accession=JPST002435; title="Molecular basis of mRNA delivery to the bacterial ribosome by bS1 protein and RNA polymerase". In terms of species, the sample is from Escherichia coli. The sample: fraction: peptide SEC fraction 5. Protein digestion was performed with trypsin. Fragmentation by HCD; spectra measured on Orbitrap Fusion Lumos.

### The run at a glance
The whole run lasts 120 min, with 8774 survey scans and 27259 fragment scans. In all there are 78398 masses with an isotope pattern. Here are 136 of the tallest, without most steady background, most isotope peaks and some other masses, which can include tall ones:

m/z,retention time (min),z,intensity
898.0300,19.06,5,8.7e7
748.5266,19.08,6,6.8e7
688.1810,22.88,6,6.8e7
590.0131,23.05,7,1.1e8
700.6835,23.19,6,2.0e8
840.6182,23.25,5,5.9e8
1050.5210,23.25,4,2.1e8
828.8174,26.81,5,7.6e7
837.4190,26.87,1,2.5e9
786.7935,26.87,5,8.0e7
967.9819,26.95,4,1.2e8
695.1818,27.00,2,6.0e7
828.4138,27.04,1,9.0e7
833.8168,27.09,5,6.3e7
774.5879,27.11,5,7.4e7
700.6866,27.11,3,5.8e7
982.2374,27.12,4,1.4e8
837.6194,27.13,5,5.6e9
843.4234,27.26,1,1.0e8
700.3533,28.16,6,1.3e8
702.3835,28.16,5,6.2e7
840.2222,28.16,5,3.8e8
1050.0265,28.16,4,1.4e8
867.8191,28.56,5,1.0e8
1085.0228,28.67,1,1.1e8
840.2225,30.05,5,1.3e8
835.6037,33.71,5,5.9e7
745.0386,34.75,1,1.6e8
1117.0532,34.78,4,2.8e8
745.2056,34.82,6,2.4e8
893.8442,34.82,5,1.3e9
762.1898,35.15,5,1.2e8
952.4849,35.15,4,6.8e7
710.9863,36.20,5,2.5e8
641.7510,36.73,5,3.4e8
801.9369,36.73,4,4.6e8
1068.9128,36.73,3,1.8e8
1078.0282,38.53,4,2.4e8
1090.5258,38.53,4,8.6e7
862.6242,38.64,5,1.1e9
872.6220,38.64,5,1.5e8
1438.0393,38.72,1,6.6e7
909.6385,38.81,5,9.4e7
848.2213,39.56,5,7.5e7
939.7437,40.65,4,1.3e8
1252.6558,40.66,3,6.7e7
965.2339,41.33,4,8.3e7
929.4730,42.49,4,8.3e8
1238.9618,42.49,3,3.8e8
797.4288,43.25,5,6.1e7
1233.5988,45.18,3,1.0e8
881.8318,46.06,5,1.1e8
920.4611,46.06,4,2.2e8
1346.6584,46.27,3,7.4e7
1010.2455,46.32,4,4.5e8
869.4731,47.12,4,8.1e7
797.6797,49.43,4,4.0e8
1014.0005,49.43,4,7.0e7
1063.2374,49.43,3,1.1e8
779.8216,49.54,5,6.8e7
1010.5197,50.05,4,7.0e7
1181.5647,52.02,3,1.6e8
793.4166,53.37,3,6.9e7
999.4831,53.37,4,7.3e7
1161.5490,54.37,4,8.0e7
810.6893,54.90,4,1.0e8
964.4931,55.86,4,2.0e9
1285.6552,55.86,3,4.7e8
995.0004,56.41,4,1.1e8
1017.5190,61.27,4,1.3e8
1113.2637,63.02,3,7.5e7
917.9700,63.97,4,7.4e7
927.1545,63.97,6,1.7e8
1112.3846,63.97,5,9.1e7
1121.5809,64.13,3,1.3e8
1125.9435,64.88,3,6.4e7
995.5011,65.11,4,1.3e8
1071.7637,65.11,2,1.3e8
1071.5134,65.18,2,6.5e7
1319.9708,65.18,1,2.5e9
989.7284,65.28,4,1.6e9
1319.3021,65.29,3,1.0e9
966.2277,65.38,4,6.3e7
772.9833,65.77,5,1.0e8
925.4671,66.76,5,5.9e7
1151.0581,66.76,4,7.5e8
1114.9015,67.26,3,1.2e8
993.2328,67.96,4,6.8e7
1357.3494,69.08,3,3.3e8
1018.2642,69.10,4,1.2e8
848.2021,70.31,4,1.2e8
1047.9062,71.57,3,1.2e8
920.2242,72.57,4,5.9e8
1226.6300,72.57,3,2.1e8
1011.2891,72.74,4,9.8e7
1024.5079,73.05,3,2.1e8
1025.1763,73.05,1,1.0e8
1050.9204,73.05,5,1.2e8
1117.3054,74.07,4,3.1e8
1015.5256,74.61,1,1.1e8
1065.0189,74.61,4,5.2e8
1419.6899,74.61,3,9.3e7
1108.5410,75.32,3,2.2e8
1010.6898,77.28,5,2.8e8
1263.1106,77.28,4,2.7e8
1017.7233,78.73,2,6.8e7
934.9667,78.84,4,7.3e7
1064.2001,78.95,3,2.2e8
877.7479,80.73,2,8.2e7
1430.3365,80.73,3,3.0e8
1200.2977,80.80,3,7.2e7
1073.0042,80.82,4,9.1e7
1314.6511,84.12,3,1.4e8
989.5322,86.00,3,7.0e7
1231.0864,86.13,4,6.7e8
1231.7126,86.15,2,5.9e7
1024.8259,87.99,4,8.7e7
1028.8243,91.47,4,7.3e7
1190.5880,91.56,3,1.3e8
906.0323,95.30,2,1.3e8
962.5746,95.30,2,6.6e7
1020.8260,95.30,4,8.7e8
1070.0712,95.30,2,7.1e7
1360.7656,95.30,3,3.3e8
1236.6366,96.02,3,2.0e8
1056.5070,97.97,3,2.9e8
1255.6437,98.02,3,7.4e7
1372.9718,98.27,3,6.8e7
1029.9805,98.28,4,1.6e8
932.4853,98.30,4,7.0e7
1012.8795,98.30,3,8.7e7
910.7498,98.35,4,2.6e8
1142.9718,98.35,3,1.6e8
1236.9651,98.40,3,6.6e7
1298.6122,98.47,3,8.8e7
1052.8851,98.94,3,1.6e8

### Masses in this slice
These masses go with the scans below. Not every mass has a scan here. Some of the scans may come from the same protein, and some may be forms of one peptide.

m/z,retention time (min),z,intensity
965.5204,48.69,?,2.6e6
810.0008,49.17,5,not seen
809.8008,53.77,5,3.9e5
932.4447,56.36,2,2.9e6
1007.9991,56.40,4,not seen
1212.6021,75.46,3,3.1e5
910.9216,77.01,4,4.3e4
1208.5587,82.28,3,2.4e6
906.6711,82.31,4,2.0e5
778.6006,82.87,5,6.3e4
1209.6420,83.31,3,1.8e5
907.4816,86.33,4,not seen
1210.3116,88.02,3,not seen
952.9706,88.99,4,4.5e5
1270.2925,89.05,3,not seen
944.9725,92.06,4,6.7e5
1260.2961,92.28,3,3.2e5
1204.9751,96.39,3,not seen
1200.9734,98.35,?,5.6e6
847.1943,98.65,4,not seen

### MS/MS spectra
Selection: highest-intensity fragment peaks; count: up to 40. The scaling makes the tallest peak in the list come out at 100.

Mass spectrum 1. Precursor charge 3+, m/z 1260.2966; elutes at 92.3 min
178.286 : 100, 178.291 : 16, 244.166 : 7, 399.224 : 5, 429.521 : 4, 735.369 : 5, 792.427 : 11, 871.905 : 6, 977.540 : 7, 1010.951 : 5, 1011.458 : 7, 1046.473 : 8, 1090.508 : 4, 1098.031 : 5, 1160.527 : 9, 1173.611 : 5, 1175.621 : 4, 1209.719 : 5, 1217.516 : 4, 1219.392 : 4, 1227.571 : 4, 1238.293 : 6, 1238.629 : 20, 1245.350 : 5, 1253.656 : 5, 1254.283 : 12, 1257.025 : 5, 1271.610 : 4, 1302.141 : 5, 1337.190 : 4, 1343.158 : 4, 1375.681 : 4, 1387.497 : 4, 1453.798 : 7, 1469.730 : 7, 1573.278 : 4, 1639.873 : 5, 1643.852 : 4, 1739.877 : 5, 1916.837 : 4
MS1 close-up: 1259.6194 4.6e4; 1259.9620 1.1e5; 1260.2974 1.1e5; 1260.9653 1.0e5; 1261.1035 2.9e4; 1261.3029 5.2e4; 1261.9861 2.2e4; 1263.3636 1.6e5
Candidate: GIEVLLLSDRIDEWMM(+15.99)NYLTEFDGKPFQSVSK with an M+2 precursor
Assignment confidence: low
Lower-ranked matches: GIEVLLLSDRIDEWM(+15.99)MNYLTEFDGKPFQSVSK with an M+2 precursor [very low]
The fragments leave the site open.
From: Chaperone protein HtpG (htpG, P0A6Z5)
Explained peaks, assuming the first: 1238.63 p-CH4SO+++ M+1, 792.43 y7+, 977.54 y9+, 1469.73 y13+, 1453.80 b13+, 1238.29 p-CH4SO+++, 1209.72 b11+, 399.22 b4+, 1639.87 b14+, 1098.03 b18++, 735.37 y13++, 1343.16 b22++

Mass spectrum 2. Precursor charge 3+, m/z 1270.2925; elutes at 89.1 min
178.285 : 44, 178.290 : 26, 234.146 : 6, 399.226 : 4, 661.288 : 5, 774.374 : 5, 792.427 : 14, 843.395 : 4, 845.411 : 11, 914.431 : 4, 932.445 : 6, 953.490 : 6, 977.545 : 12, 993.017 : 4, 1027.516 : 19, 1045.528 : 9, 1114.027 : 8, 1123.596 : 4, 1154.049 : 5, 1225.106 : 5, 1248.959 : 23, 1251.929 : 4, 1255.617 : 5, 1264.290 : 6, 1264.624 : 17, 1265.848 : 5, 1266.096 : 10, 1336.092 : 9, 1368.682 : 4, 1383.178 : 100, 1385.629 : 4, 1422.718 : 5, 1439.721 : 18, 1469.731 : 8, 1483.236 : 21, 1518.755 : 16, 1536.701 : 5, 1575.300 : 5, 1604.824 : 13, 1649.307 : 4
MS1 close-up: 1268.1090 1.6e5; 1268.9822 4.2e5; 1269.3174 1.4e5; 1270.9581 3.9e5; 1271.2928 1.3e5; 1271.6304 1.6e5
Candidate: GIEVLLLSDRIDEW(+31.99)M(+15.99)MNYLTEFDGKPFQSVSK
Assignment confidence: very low
Lower-ranked matches: GIEVLLLSDRIDEW(+31.99)MM(+15.99)NYLTEFDGKPFQSVSK [very low]
The fragments leave the site open.
From: Chaperone protein HtpG (htpG, P0A6Z5), if the peptide is right
Explained peaks, assuming the first: 1248.96 p-CH4SO+++, 1264.62 p-NH3+++, 792.43 y7+, 977.55 y9+, 1469.73 y13+, 1114.03 b18++, 234.15 y2+, 1264.29 p-H2O+++, 1368.68 y12+, 399.23 b4+

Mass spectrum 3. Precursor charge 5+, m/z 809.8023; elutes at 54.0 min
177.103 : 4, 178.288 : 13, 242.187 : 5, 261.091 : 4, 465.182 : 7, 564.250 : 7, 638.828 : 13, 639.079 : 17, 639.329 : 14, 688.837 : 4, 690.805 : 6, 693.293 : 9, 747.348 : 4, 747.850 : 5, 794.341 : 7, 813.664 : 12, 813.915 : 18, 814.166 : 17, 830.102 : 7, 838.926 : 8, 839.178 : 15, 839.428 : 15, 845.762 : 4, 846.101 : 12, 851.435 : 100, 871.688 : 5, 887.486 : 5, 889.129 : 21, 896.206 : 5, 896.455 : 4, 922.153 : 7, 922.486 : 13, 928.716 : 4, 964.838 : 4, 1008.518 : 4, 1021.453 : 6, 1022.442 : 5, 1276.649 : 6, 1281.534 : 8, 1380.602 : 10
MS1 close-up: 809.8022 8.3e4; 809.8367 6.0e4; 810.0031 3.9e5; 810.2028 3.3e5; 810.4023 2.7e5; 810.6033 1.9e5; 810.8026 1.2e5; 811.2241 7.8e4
Candidate: GFMEVETPMMQVIPGGAAARPFITHHNALDLDM(+15.99)YLR
Assignment confidence: low
Lower-ranked matches: GFMEVETPMMQVIPGGASARPFITHHNALDLDMYLR [low]
More than one peptide fits the precursor and some of the fragments.
From: Lysine--tRNA ligase (lysS, Q8XD57), if the peptide is right
Explained peaks, assuming the first: 851.44 y23+++, 889.13 y24+++, 922.49 y25+++ M+1, 1380.60 b12+, 693.29 b6+, 1281.53 b11+, 922.15 y25+++, 794.34 b7+, 564.25 b5+, 465.18 b4+, 1276.65 y23++, 1022.44 b9+, 964.84 y26+++, 177.10 a2+, 261.09 ME internal, 1008.52 y27+++, 688.84 y11++

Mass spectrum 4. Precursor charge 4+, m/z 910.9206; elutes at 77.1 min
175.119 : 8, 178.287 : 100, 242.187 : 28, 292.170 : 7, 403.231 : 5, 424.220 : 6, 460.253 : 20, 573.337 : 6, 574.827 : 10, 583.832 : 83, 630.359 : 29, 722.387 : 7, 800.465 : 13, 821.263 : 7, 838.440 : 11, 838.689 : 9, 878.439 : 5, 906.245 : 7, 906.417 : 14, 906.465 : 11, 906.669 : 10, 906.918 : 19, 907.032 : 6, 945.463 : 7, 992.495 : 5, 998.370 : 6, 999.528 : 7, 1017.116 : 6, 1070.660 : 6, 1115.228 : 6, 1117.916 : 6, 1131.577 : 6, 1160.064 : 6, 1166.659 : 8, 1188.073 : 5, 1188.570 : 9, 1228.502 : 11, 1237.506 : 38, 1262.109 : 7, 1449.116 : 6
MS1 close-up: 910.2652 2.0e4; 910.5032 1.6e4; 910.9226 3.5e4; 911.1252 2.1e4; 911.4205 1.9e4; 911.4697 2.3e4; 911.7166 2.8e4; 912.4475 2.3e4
Candidate: DAGDDEAM(+15.99)FYDEDYVTALEHGLPPTAGLGIGIDR with an M+1 precursor
Assignment confidence: high
From: Lysine--tRNA ligase (lysS, Q8XD57)
Explained peaks: 583.83 y12++, 1237.51 b22++, 630.36 y6+, 460.25 y4+, 906.92 p-NH3++++ M+2, 906.42 p-NH3++++, 800.47 y8+, 1228.50 b22-H2O++, 906.67 p-NH3++++ M+1, 574.83 y12-H2O++, 175.12 y1+, 1166.66 y12+, 821.26 b8+, 573.34 y5+, 424.22 PPTAG internal, 1449.12 b27++, 403.23 y3+

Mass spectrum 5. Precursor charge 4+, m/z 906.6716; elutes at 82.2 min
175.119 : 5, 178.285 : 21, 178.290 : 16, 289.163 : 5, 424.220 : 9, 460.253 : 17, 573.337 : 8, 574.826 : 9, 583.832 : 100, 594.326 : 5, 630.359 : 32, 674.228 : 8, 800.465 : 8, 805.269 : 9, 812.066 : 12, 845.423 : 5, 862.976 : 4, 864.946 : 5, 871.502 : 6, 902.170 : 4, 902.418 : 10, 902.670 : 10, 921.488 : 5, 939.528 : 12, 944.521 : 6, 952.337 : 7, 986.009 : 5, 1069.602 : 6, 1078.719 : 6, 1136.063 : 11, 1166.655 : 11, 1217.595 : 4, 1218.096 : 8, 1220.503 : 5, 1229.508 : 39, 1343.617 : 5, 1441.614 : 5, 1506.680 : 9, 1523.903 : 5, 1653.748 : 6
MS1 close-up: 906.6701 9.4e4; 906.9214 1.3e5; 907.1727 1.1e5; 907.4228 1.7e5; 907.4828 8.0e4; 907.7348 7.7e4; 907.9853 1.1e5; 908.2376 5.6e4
Candidate: DAGDDEAMFYDEDYVTALEHGLPPTAGLGIGIDR
Assignment confidence: high
From: Lysine--tRNA ligase (lysS, Q8XD57)
Explained peaks: 583.83 y12++, 1229.51 b22++, 630.36 y6+, 460.25 y4+, 1166.66 y12+, 902.42 p-NH3++++, 902.67 p-NH3++++ M+1, 424.22 PPTAG internal, 805.27 b8+, 574.83 y12-H2O++, 800.47 y8+, 573.34 y5+, 674.23 b7+, 952.34 b9+, 871.50 y9+, 1069.60 y11+, 944.52 y19++, 175.12 y1+, 1220.50 b22-H2O++, 902.17 p-H2O++++

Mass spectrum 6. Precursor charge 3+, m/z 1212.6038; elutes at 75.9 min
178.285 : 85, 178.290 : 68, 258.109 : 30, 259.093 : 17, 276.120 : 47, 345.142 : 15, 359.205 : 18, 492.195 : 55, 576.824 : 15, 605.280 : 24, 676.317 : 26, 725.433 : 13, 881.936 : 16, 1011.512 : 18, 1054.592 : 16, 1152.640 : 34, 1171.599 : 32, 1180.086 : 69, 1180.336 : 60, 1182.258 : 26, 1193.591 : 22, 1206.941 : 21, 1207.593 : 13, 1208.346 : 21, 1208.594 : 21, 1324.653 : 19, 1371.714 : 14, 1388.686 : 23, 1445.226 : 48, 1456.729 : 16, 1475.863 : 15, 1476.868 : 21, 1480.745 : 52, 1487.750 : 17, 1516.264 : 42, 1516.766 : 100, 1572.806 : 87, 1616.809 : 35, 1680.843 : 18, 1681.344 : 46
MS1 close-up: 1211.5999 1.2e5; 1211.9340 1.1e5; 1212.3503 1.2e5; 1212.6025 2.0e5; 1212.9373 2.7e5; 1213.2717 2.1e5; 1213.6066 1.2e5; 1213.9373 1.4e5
Candidate: LDEVMEGKLDMLIEPIIQEHQADQLAALSEQE
Assignment confidence: high
From: Peptide chain release factor 1 (prfA, P0A7I2)
Explained peaks: 1516.77 b27++ M+1, 1572.81 b28++, 492.20 y4+, 1480.75 b26++, 1445.23 b25++, 276.12 y2+, 1681.34 b30++ M+1, 1516.26 b27++, 1616.81 b14+, 258.11 y2-H2O+, 676.32 y6+, 605.28 y5+, 1388.69 b24++, 1324.65 b23++, 1680.84 b30++, 1487.75 b13+, 259.09 y2-NH3+, 345.14 SEQ internal

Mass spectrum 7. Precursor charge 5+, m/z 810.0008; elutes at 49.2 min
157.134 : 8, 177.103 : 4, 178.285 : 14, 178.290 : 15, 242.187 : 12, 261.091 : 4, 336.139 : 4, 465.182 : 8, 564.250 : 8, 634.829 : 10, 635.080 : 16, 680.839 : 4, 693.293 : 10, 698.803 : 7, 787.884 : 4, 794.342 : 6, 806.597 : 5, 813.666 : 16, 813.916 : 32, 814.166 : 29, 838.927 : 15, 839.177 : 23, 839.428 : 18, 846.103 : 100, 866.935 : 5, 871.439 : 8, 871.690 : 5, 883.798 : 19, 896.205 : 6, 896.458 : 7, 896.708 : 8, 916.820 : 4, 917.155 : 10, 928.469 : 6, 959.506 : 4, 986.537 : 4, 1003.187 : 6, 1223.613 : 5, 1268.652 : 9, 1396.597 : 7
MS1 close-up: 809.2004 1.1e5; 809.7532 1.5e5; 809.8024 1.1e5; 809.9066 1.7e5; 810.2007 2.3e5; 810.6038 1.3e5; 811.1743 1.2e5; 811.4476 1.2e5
Candidate: GFMEVETPMM(+15.99)QVIPGGAAARPFITHHNALDLDMYLR with an M+1 precursor
Assignment confidence: low
Lower-ranked matches: GFMEVETPM(+15.99)MQVIPGGAAARPFITHHNALDLDMYLR with an M+1 precursor [low]
The fragments leave the site open.
From: Lysine--tRNA ligase (lysS, Q8XD57)
Explained peaks, assuming the first: 846.10 y23+++, 883.80 y24+++, 917.16 y25+++ M+1, 693.29 b6+, 1268.65 y23++, 465.18 b4+, 564.25 b5+, 1396.60 b12+, 794.34 b7+, 1223.61 y10+, 177.10 a2+, 959.51 y26+++, 916.82 y25+++, 336.14 b3+, 680.84 y11++

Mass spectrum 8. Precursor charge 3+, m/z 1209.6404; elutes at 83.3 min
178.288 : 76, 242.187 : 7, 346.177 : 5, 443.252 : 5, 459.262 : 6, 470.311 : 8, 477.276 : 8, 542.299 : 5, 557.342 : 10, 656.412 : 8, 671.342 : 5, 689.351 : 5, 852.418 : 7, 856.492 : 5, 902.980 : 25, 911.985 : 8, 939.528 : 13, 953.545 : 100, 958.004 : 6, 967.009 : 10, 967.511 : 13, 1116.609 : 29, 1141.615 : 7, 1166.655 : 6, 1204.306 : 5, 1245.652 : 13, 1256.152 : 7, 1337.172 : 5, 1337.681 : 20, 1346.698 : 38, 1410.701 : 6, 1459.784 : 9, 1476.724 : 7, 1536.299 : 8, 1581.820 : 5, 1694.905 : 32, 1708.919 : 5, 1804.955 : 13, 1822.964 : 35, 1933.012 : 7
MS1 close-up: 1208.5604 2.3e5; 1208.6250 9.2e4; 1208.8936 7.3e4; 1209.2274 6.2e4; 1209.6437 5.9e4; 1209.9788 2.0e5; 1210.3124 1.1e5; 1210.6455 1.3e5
Candidate: IVTEIFEEVAEAHLIQPTFITEYPAEVSPLAR(+14.02)
Assignment confidence: very low
From: Lysine--tRNA ligase (lysS, Q8XD57), if the peptide is right
Explained peaks: 953.55 y9+, 1346.70 y12+, 1822.96 b16+, 1694.91 b15+, 1116.61 y10+, 902.98 y16++, 1337.68 b23++, 1245.65 y11+, 1804.96 y16+, 967.51 y17++ M+1, 967.01 y17++, 557.34 y5+, 1459.78 y13+, 656.41 y6+, 470.31 y4+, 1536.30 y27++, 477.28 y9++, 911.99 b16++, 1933.01 y17+, 1256.15 b22++, 958.00 y17-H2O++, 459.26 PTFI internal, 1581.82 b14+, 346.18 PTF internal, 689.35 PTFITE internal, 443.25 b4+, 856.49 y8+

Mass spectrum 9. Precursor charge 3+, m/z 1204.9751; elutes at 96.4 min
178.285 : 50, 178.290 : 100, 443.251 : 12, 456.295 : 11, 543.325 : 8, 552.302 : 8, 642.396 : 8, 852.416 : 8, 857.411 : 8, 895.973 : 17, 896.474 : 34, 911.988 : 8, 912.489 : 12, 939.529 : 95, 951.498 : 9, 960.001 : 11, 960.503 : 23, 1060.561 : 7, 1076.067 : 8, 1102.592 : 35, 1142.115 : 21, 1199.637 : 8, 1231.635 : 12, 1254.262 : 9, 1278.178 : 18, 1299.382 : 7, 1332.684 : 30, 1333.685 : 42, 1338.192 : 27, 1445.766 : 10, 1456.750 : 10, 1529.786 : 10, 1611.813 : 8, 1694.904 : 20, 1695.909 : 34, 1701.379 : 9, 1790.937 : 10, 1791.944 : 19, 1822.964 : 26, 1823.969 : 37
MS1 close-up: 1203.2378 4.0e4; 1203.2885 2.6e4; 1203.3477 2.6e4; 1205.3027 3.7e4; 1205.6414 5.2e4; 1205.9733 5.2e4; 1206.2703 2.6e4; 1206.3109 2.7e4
Candidate: IVTEIFEEVAEAHLIQPTFITEYPAEVSPLAR
Assignment confidence: high
From: Lysine--tRNA ligase (lysS, Q8XD57)
Explained peaks: 939.53 y9+, 1333.69 y12+ M+1, 1823.97 b16+ M+1, 1102.59 y10+, 1695.91 b15+ M+1, 896.47 y16++ M+1, 1332.68 y12+, 1822.96 b16+, 960.50 b17++, 1694.90 b15+, 1791.94 y16+ M+1, 895.97 y16++, 1231.64 y11+, 912.49 b16++ M+1, 443.25 b4+, 960.00 y17++, 456.30 y4+, 1790.94 y16+, 1445.77 y13+, 951.50 b17-H2O++, 642.40 y6+, 911.99 b16++, 1076.07 b19-NH3++, 543.33 y5+, 1060.56 b9+

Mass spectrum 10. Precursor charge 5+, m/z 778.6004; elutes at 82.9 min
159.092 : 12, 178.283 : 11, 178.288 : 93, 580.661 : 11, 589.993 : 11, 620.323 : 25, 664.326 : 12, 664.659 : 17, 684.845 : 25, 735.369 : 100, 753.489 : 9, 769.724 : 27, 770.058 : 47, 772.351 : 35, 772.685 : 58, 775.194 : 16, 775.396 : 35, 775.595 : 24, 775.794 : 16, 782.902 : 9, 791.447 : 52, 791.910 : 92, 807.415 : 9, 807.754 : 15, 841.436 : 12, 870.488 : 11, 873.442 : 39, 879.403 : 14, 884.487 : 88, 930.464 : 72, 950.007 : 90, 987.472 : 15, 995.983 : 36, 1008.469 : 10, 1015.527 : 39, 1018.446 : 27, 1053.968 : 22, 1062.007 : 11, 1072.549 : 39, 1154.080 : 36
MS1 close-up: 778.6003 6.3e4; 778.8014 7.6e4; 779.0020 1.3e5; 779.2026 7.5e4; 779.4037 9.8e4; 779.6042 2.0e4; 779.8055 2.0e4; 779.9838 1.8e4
Candidate: KGIEVLLLSDRIDEWMMNYLTEFDGKPFQSVSK
Assignment confidence: high
From: Chaperone protein HtpG (htpG, P0A6Z5)
Explained peaks: 735.37 y13++, 791.91 y14++, 950.01 b16++, 884.49 b15++, 930.46 y16++, 791.45 b14++, 770.06 b19+++ M+1, 873.44 y15++, 1015.53 b17++, 1072.55 b18++, 995.98 y17++, 1154.08 b19++, 775.40 y7-NH3+, 769.72 b19+++, 684.85 y12++, 620.32 y11++, 664.66 y17+++ M+1, 775.19 p-NH3^5, 807.75 b20+++ M+1, 987.47 y17-NH3++, 159.09 imm(W), 664.33 y17+++, 589.99 b15+++, 1008.47 y25+++, 782.90 y14-H2O++, 753.49 b7+, 807.42 b20+++

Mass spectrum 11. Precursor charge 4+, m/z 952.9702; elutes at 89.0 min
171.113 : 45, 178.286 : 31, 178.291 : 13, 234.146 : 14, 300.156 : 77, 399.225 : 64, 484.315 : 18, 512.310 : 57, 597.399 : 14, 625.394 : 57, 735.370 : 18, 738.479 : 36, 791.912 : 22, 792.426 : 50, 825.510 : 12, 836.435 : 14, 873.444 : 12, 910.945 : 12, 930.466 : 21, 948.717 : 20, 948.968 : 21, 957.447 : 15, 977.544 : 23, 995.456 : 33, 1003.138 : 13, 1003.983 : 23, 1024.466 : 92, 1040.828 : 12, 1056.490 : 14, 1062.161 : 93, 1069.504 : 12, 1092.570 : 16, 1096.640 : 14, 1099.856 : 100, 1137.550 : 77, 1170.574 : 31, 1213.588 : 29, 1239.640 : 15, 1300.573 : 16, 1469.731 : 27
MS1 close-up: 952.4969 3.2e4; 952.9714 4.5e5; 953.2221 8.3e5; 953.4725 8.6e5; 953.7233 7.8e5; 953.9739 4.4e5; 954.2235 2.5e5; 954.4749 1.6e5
Against scan 10, this peptide measures about 80.11 Da lighter. Recurring here: that scan's y13++, y14++, y15++ and y16++.
Candidate: GIEVLLLSDRIDEW(+31.99)MM(+15.99)NYLTEFDGKPFQSVSK
Assignment confidence: moderate
Lower-ranked matches: GIEVLLLSDRIDEW(+31.99)M(+15.99)MNYLTEFDGKPFQSVSK [very low]
The fragments leave the site open.
From: Chaperone protein HtpG (htpG, P0A6Z5)
Explained peaks, assuming the first: 1099.86 y27+++, 1062.16 y26+++, 1024.47 y25+++, 1137.55 y28+++, 300.16 b3+, 399.23 b4+, 625.39 b6+, 512.31 b5+, 792.43 y7+, 171.11 b2+, 738.48 b7+, 995.46 y24+++, 1170.57 b19++, 1213.59 y30+++, 1469.73 y13+, 977.54 y9+, 1003.98 y17++, 791.91 y14++, 948.97 p-NH3++++ M+1, 930.47 y16++, 948.72 p-NH3++++, 484.32 a5+, 735.37 y13++, 1092.57 y10+, 1300.57 y21++, 1239.64 y11+, 1096.64 b10+, 597.40 a6+, 234.15 y2+, 836.44 b14++, 825.51 b8+, 873.44 y15++, 1069.50 y18++

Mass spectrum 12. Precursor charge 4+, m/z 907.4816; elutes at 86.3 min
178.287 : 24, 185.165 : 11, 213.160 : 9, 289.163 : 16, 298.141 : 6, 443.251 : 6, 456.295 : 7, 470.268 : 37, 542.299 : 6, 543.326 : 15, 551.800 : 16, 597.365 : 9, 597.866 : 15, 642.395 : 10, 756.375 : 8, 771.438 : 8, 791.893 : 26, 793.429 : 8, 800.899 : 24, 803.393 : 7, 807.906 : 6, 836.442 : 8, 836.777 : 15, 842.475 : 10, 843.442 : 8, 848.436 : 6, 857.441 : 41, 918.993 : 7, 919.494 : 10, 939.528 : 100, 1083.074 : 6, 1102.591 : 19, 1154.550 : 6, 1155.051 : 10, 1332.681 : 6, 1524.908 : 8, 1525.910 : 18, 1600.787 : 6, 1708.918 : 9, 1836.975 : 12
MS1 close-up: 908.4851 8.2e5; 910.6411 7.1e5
Candidate: IVTEIFE(+14.02)EVAEAHLIQPTFITEYPAEVSPLAR
Assignment confidence: very low
Lower-ranked matches: IVTEIFEE(+14.02)VAEAHLIQPTFITEYPAEVSPLAR [very low]; IVTEIFEEVAE(+14.02)AHLIQPTFITEYPAEVSPLAR [very low]
The fragments leave the site open.
From: Lysine--tRNA ligase (lysS, Q8XD57), if the peptide is right
Explained peaks, assuming the first: 939.53 y9+, 470.27 y9++, 1102.59 y10+, 551.80 y10++, 543.33 y5+, 1836.98 b16+, 185.17 a2+, 842.48 y8+, 919.49 b16++ M+1, 642.40 y6+, 213.16 b2+, 1708.92 b15+, 771.44 y7+, 456.30 y4+, 918.99 b16++, 298.14 PAE internal, 1332.68 y12+, 1083.07 b19-NH3++, 443.25 b4+

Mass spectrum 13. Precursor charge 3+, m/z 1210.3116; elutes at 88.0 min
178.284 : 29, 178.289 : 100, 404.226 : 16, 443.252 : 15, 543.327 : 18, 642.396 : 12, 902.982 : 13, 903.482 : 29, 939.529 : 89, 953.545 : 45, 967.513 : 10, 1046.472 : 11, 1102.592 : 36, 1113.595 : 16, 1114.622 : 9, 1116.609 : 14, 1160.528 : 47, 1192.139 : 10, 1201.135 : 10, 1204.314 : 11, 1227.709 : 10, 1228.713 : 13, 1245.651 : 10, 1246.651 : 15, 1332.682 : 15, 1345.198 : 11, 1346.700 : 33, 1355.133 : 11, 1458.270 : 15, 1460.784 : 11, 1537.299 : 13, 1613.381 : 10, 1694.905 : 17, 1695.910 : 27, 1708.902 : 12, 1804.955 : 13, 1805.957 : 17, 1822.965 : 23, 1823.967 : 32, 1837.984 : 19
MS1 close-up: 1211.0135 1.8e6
Candidate: IVTEIFEEVAEAHLIQP(+15.99)TFITEYPAEVSPLAR
Assignment confidence: very low
From: Lysine--tRNA ligase (lysS, Q8XD57), if the peptide is right
Explained peaks: 939.53 y9+, 1102.59 y10+, 1823.97 b16+ M+1, 903.48 b16-H2O++ M+1, 1695.91 b15+ M+1, 1822.97 b16+, 543.33 y5+, 1694.91 b15+, 1805.96 b16-H2O+ M+1, 1113.60 b10-H2O+, 1332.68 y12+, 443.25 b4+, 1804.96 b16-H2O+, 902.98 b16-H2O++, 1537.30 y27++, 642.40 y6+

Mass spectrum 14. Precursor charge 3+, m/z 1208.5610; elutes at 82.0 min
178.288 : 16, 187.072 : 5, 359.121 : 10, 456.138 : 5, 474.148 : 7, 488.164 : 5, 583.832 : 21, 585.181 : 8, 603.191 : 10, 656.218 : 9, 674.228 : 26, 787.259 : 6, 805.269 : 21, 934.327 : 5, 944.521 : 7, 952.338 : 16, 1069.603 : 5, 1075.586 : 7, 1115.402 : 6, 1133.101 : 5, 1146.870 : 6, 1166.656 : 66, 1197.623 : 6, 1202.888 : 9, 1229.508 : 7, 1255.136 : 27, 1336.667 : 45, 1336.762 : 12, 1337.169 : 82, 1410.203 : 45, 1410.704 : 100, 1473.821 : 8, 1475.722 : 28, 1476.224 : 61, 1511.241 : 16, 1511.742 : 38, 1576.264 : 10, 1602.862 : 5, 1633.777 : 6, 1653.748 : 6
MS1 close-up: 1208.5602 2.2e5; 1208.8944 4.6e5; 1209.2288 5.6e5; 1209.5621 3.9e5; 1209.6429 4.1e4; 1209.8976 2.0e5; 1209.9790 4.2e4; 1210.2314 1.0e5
Same neutral mass as scan 5, at another charge and at about the same time. Shared peaks include scan 5's b7+, b8+, b9+, b22++, y11+, y12+, y12++ and y19++.
Candidate: DAGDDEAMFYDEDYVTALEHGLPPTAGLGIGIDR
Assignment confidence: very high
From: Lysine--tRNA ligase (lysS, Q8XD57)
Explained peaks: 1410.70 y26++ M+1, 1337.17 y25++ M+1, 1166.66 y12+, 1476.22 y27++ M+1, 1410.20 y26++, 1336.67 y25++, 1511.74 y28++ M+1, 1475.72 y27++, 1255.14 y24++, 674.23 b7+, 805.27 b8+, 583.83 y12++, 952.34 b9+, 1511.24 y28++, 1336.76 y14+, 359.12 b4+, 603.19 b6+, 1202.89 p-NH3+++, 656.22 b7-H2O+, 1473.82 y15+, 585.18 b6-H2O+, 474.15 b5+, 1229.51 b22++, 1075.59 y21++, 944.52 y19++, 1197.62 y23++, 787.26 b8-H2O+, 1115.40 b10+, 187.07 b2+, 1133.10 y22++, 1602.86 y16+, 456.14 b5-H2O+, 1069.60 y11+, 934.33 b9-H2O+

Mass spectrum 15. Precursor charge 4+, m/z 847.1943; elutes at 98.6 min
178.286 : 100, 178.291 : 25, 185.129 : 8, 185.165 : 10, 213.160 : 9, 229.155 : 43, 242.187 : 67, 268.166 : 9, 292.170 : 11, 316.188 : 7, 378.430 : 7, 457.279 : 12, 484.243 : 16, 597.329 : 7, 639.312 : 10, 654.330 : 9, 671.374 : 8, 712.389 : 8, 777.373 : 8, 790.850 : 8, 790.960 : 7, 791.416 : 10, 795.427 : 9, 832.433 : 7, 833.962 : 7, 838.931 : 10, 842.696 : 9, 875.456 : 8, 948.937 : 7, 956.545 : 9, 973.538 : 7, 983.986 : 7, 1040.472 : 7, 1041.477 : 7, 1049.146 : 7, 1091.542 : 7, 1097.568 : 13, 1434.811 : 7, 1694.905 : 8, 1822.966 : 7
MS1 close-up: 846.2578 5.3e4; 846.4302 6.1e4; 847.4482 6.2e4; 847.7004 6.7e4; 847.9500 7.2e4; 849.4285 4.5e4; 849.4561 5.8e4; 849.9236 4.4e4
Relative to scan 9, this peptide measures about 227.16 Da lighter. The peaks in common include scan 9's b15+ and b16+. Moved by the same mass: scan 9's y9+ to 712.39 (y7+ here), y10+ to 875.46 (y8+ here).
Candidate: IVTEIFEEVAEAHLIQPTFITEYPAEVSPL
Assignment confidence: high
From: Lysine--tRNA ligase (lysS, Q8XD57)
Explained peaks: 229.16 y2+, 484.24 PAEVS internal, 791.42 b14++, 185.17 a2+, 842.70 p-H2O++++, 213.16 b2+, 712.39 y7+, 875.46 y8+, 1694.91 b15+, 597.33 y6-H2O+, 1822.97 b16+, 316.19 y3+

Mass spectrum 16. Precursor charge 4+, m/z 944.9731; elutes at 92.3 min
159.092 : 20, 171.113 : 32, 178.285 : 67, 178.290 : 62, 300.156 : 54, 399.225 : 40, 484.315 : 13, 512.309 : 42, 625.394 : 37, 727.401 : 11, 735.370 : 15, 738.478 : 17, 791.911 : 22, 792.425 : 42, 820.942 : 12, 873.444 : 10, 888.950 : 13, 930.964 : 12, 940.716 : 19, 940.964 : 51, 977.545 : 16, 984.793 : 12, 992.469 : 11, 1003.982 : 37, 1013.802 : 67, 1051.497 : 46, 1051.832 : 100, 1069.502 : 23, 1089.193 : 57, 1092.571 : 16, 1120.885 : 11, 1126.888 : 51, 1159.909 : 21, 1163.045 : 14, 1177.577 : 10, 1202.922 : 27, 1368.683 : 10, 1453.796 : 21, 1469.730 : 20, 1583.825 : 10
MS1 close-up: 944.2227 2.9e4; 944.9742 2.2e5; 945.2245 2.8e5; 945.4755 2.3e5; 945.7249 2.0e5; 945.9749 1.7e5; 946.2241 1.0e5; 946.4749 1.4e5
Relative to scan 10, this peptide measures about 112.10 Da lighter. The peaks in common include that scan's y13++, y14++ and y15++.
Candidate: GIEVLLLSDRIDEWMM(+15.99)NYLTEFDGKPFQSVSK
Assignment confidence: high
Lower-ranked matches: GIEVLLLSDRIDEWM(+15.99)MNYLTEFDGKPFQSVSK [very low]
The fragments leave the site open.
From: Chaperone protein HtpG (htpG, P0A6Z5)
Explained peaks, assuming the first: 1051.83 y26+++ M+1, 1013.80 y25+++, 1089.19 y27+++, 300.16 b3+, 1126.89 y28+++, 940.96 p-NH3++++ M+1, 1051.50 y26+++, 512.31 b5+, 792.43 y7+, 399.23 b4+, 1003.98 y17++, 625.39 b6+, 171.11 b2+, 1202.92 y30+++, 1069.50 y18++, 791.91 y14++, 1159.91 y29+++, 1453.80 b13+, 159.09 imm(W), 1469.73 y13+, 940.72 p-NH3++++, 738.48 b7+, 1092.57 y10+, 977.55 y9+, 735.37 y13++, 484.32 a5+, 984.79 y24+++, 727.40 b13++, 873.44 y15++, 1368.68 y12+

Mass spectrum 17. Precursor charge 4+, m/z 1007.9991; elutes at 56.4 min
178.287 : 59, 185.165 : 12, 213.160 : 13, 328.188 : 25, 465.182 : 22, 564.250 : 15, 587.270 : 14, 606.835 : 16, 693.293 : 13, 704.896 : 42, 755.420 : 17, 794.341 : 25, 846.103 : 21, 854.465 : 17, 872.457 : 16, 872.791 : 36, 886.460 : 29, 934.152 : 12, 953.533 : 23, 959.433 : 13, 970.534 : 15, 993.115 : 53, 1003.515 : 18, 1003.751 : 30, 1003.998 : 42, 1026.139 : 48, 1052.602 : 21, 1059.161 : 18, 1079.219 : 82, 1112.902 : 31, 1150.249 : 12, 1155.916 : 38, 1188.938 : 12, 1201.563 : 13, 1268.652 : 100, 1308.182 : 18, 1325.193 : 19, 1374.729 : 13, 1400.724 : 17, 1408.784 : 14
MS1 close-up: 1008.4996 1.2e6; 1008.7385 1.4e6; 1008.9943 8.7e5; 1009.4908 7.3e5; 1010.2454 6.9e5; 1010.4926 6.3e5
Candidate: GFMEVETPMMQVIPGGAAARPFITHHNALDLDMYLR
Assignment confidence: low
From: Lysine--tRNA ligase (lysS, Q8XD57), if the peptide is right
Explained peaks: 1268.65 y23++, 1079.22 y29+++, 1004.00 p-NH3++++ M+1, 1155.92 y31+++, 1112.90 y30+++, 1003.75 p-NH3++++, 794.34 b7+, 465.18 b4+, 846.10 y23+++, 1325.19 y24++, 564.25 b5+, 587.27 PMMQV internal, 693.29 b6+, 1374.73 y25++, 1188.94 y32+++

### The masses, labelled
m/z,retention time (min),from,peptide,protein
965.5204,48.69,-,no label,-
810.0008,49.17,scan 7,GFMEVETPMM(+15.99)QVIPGGAAARPFITHHNALDLDMYLR with an M+1 precursor (site uncertain),lysS
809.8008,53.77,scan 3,GFMEVETPMMQVIPGGAAARPFITHHNALDLDM(+15.99)YLR (only a guess),"lysS, if the peptide is right"
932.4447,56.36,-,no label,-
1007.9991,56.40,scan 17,GFMEVETPMMQVIPGGAAARPFITHHNALDLDMYLR (uncertain),"lysS, if the peptide is right"
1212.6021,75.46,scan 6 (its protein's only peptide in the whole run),LDEVMEGKLDMLIEPIIQEHQADQLAALSEQE,prfA (rests on one peptide)
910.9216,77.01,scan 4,DAGDDEAM(+15.99)FYDEDYVTALEHGLPPTAGLGIGIDR with an M+1 precursor,lysS
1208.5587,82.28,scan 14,DAGDDEAMFYDEDYVTALEHGLPPTAGLGIGIDR,lysS
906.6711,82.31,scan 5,DAGDDEAMFYDEDYVTALEHGLPPTAGLGIGIDR,lysS
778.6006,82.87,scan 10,KGIEVLLLSDRIDEWMMNYLTEFDGKPFQSVSK,htpG
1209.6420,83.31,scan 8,IVTEIFEEVAEAHLIQPTFITEYPAEVSPLAR(+14.02) (only a guess),"lysS, if the peptide is right"
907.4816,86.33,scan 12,IVTEIFE(+14.02)EVAEAHLIQPTFITEYPAEVSPLAR (only a guess),"lysS, if the peptide is right"
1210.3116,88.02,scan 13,IVTEIFEEVAEAHLIQP(+15.99)TFITEYPAEVSPLAR (only a guess),"lysS, if the peptide is right"
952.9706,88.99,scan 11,GIEVLLLSDRIDEW(+31.99)MM(+15.99)NYLTEFDGKPFQSVSK (site uncertain),htpG
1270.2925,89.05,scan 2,GIEVLLLSDRIDEW(+31.99)M(+15.99)MNYLTEFDGKPFQSVSK (only a guess),"htpG, if the peptide is right"
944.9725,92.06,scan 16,GIEVLLLSDRIDEWMM(+15.99)NYLTEFDGKPFQSVSK (site uncertain),htpG
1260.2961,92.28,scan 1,GIEVLLLSDRIDEWMM(+15.99)NYLTEFDGKPFQSVSK with an M+2 precursor (site uncertain),htpG
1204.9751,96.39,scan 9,IVTEIFEEVAEAHLIQPTFITEYPAEVSPLAR,lysS
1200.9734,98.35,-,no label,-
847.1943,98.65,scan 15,IVTEIFEEVAEAHLIQPTFITEYPAEVSPL,lysS

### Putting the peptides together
- Scans 1, 10, 11 and 16: 2 peptides of Chaperone protein HtpG (htpG, P0A6Z5). These scans cover residues 453-485 of its 624 residues. Scan 2 may belong here too.
- Scans 4, 5, 7, 9, 14 and 15: 4 peptides of Lysine--tRNA ligase (lysS, Q8XD57). These scans cover residues 202-237, 371-402 and 448-481 of its 505 residues. Scans 3, 8, 12, 13 and 17 may belong here too.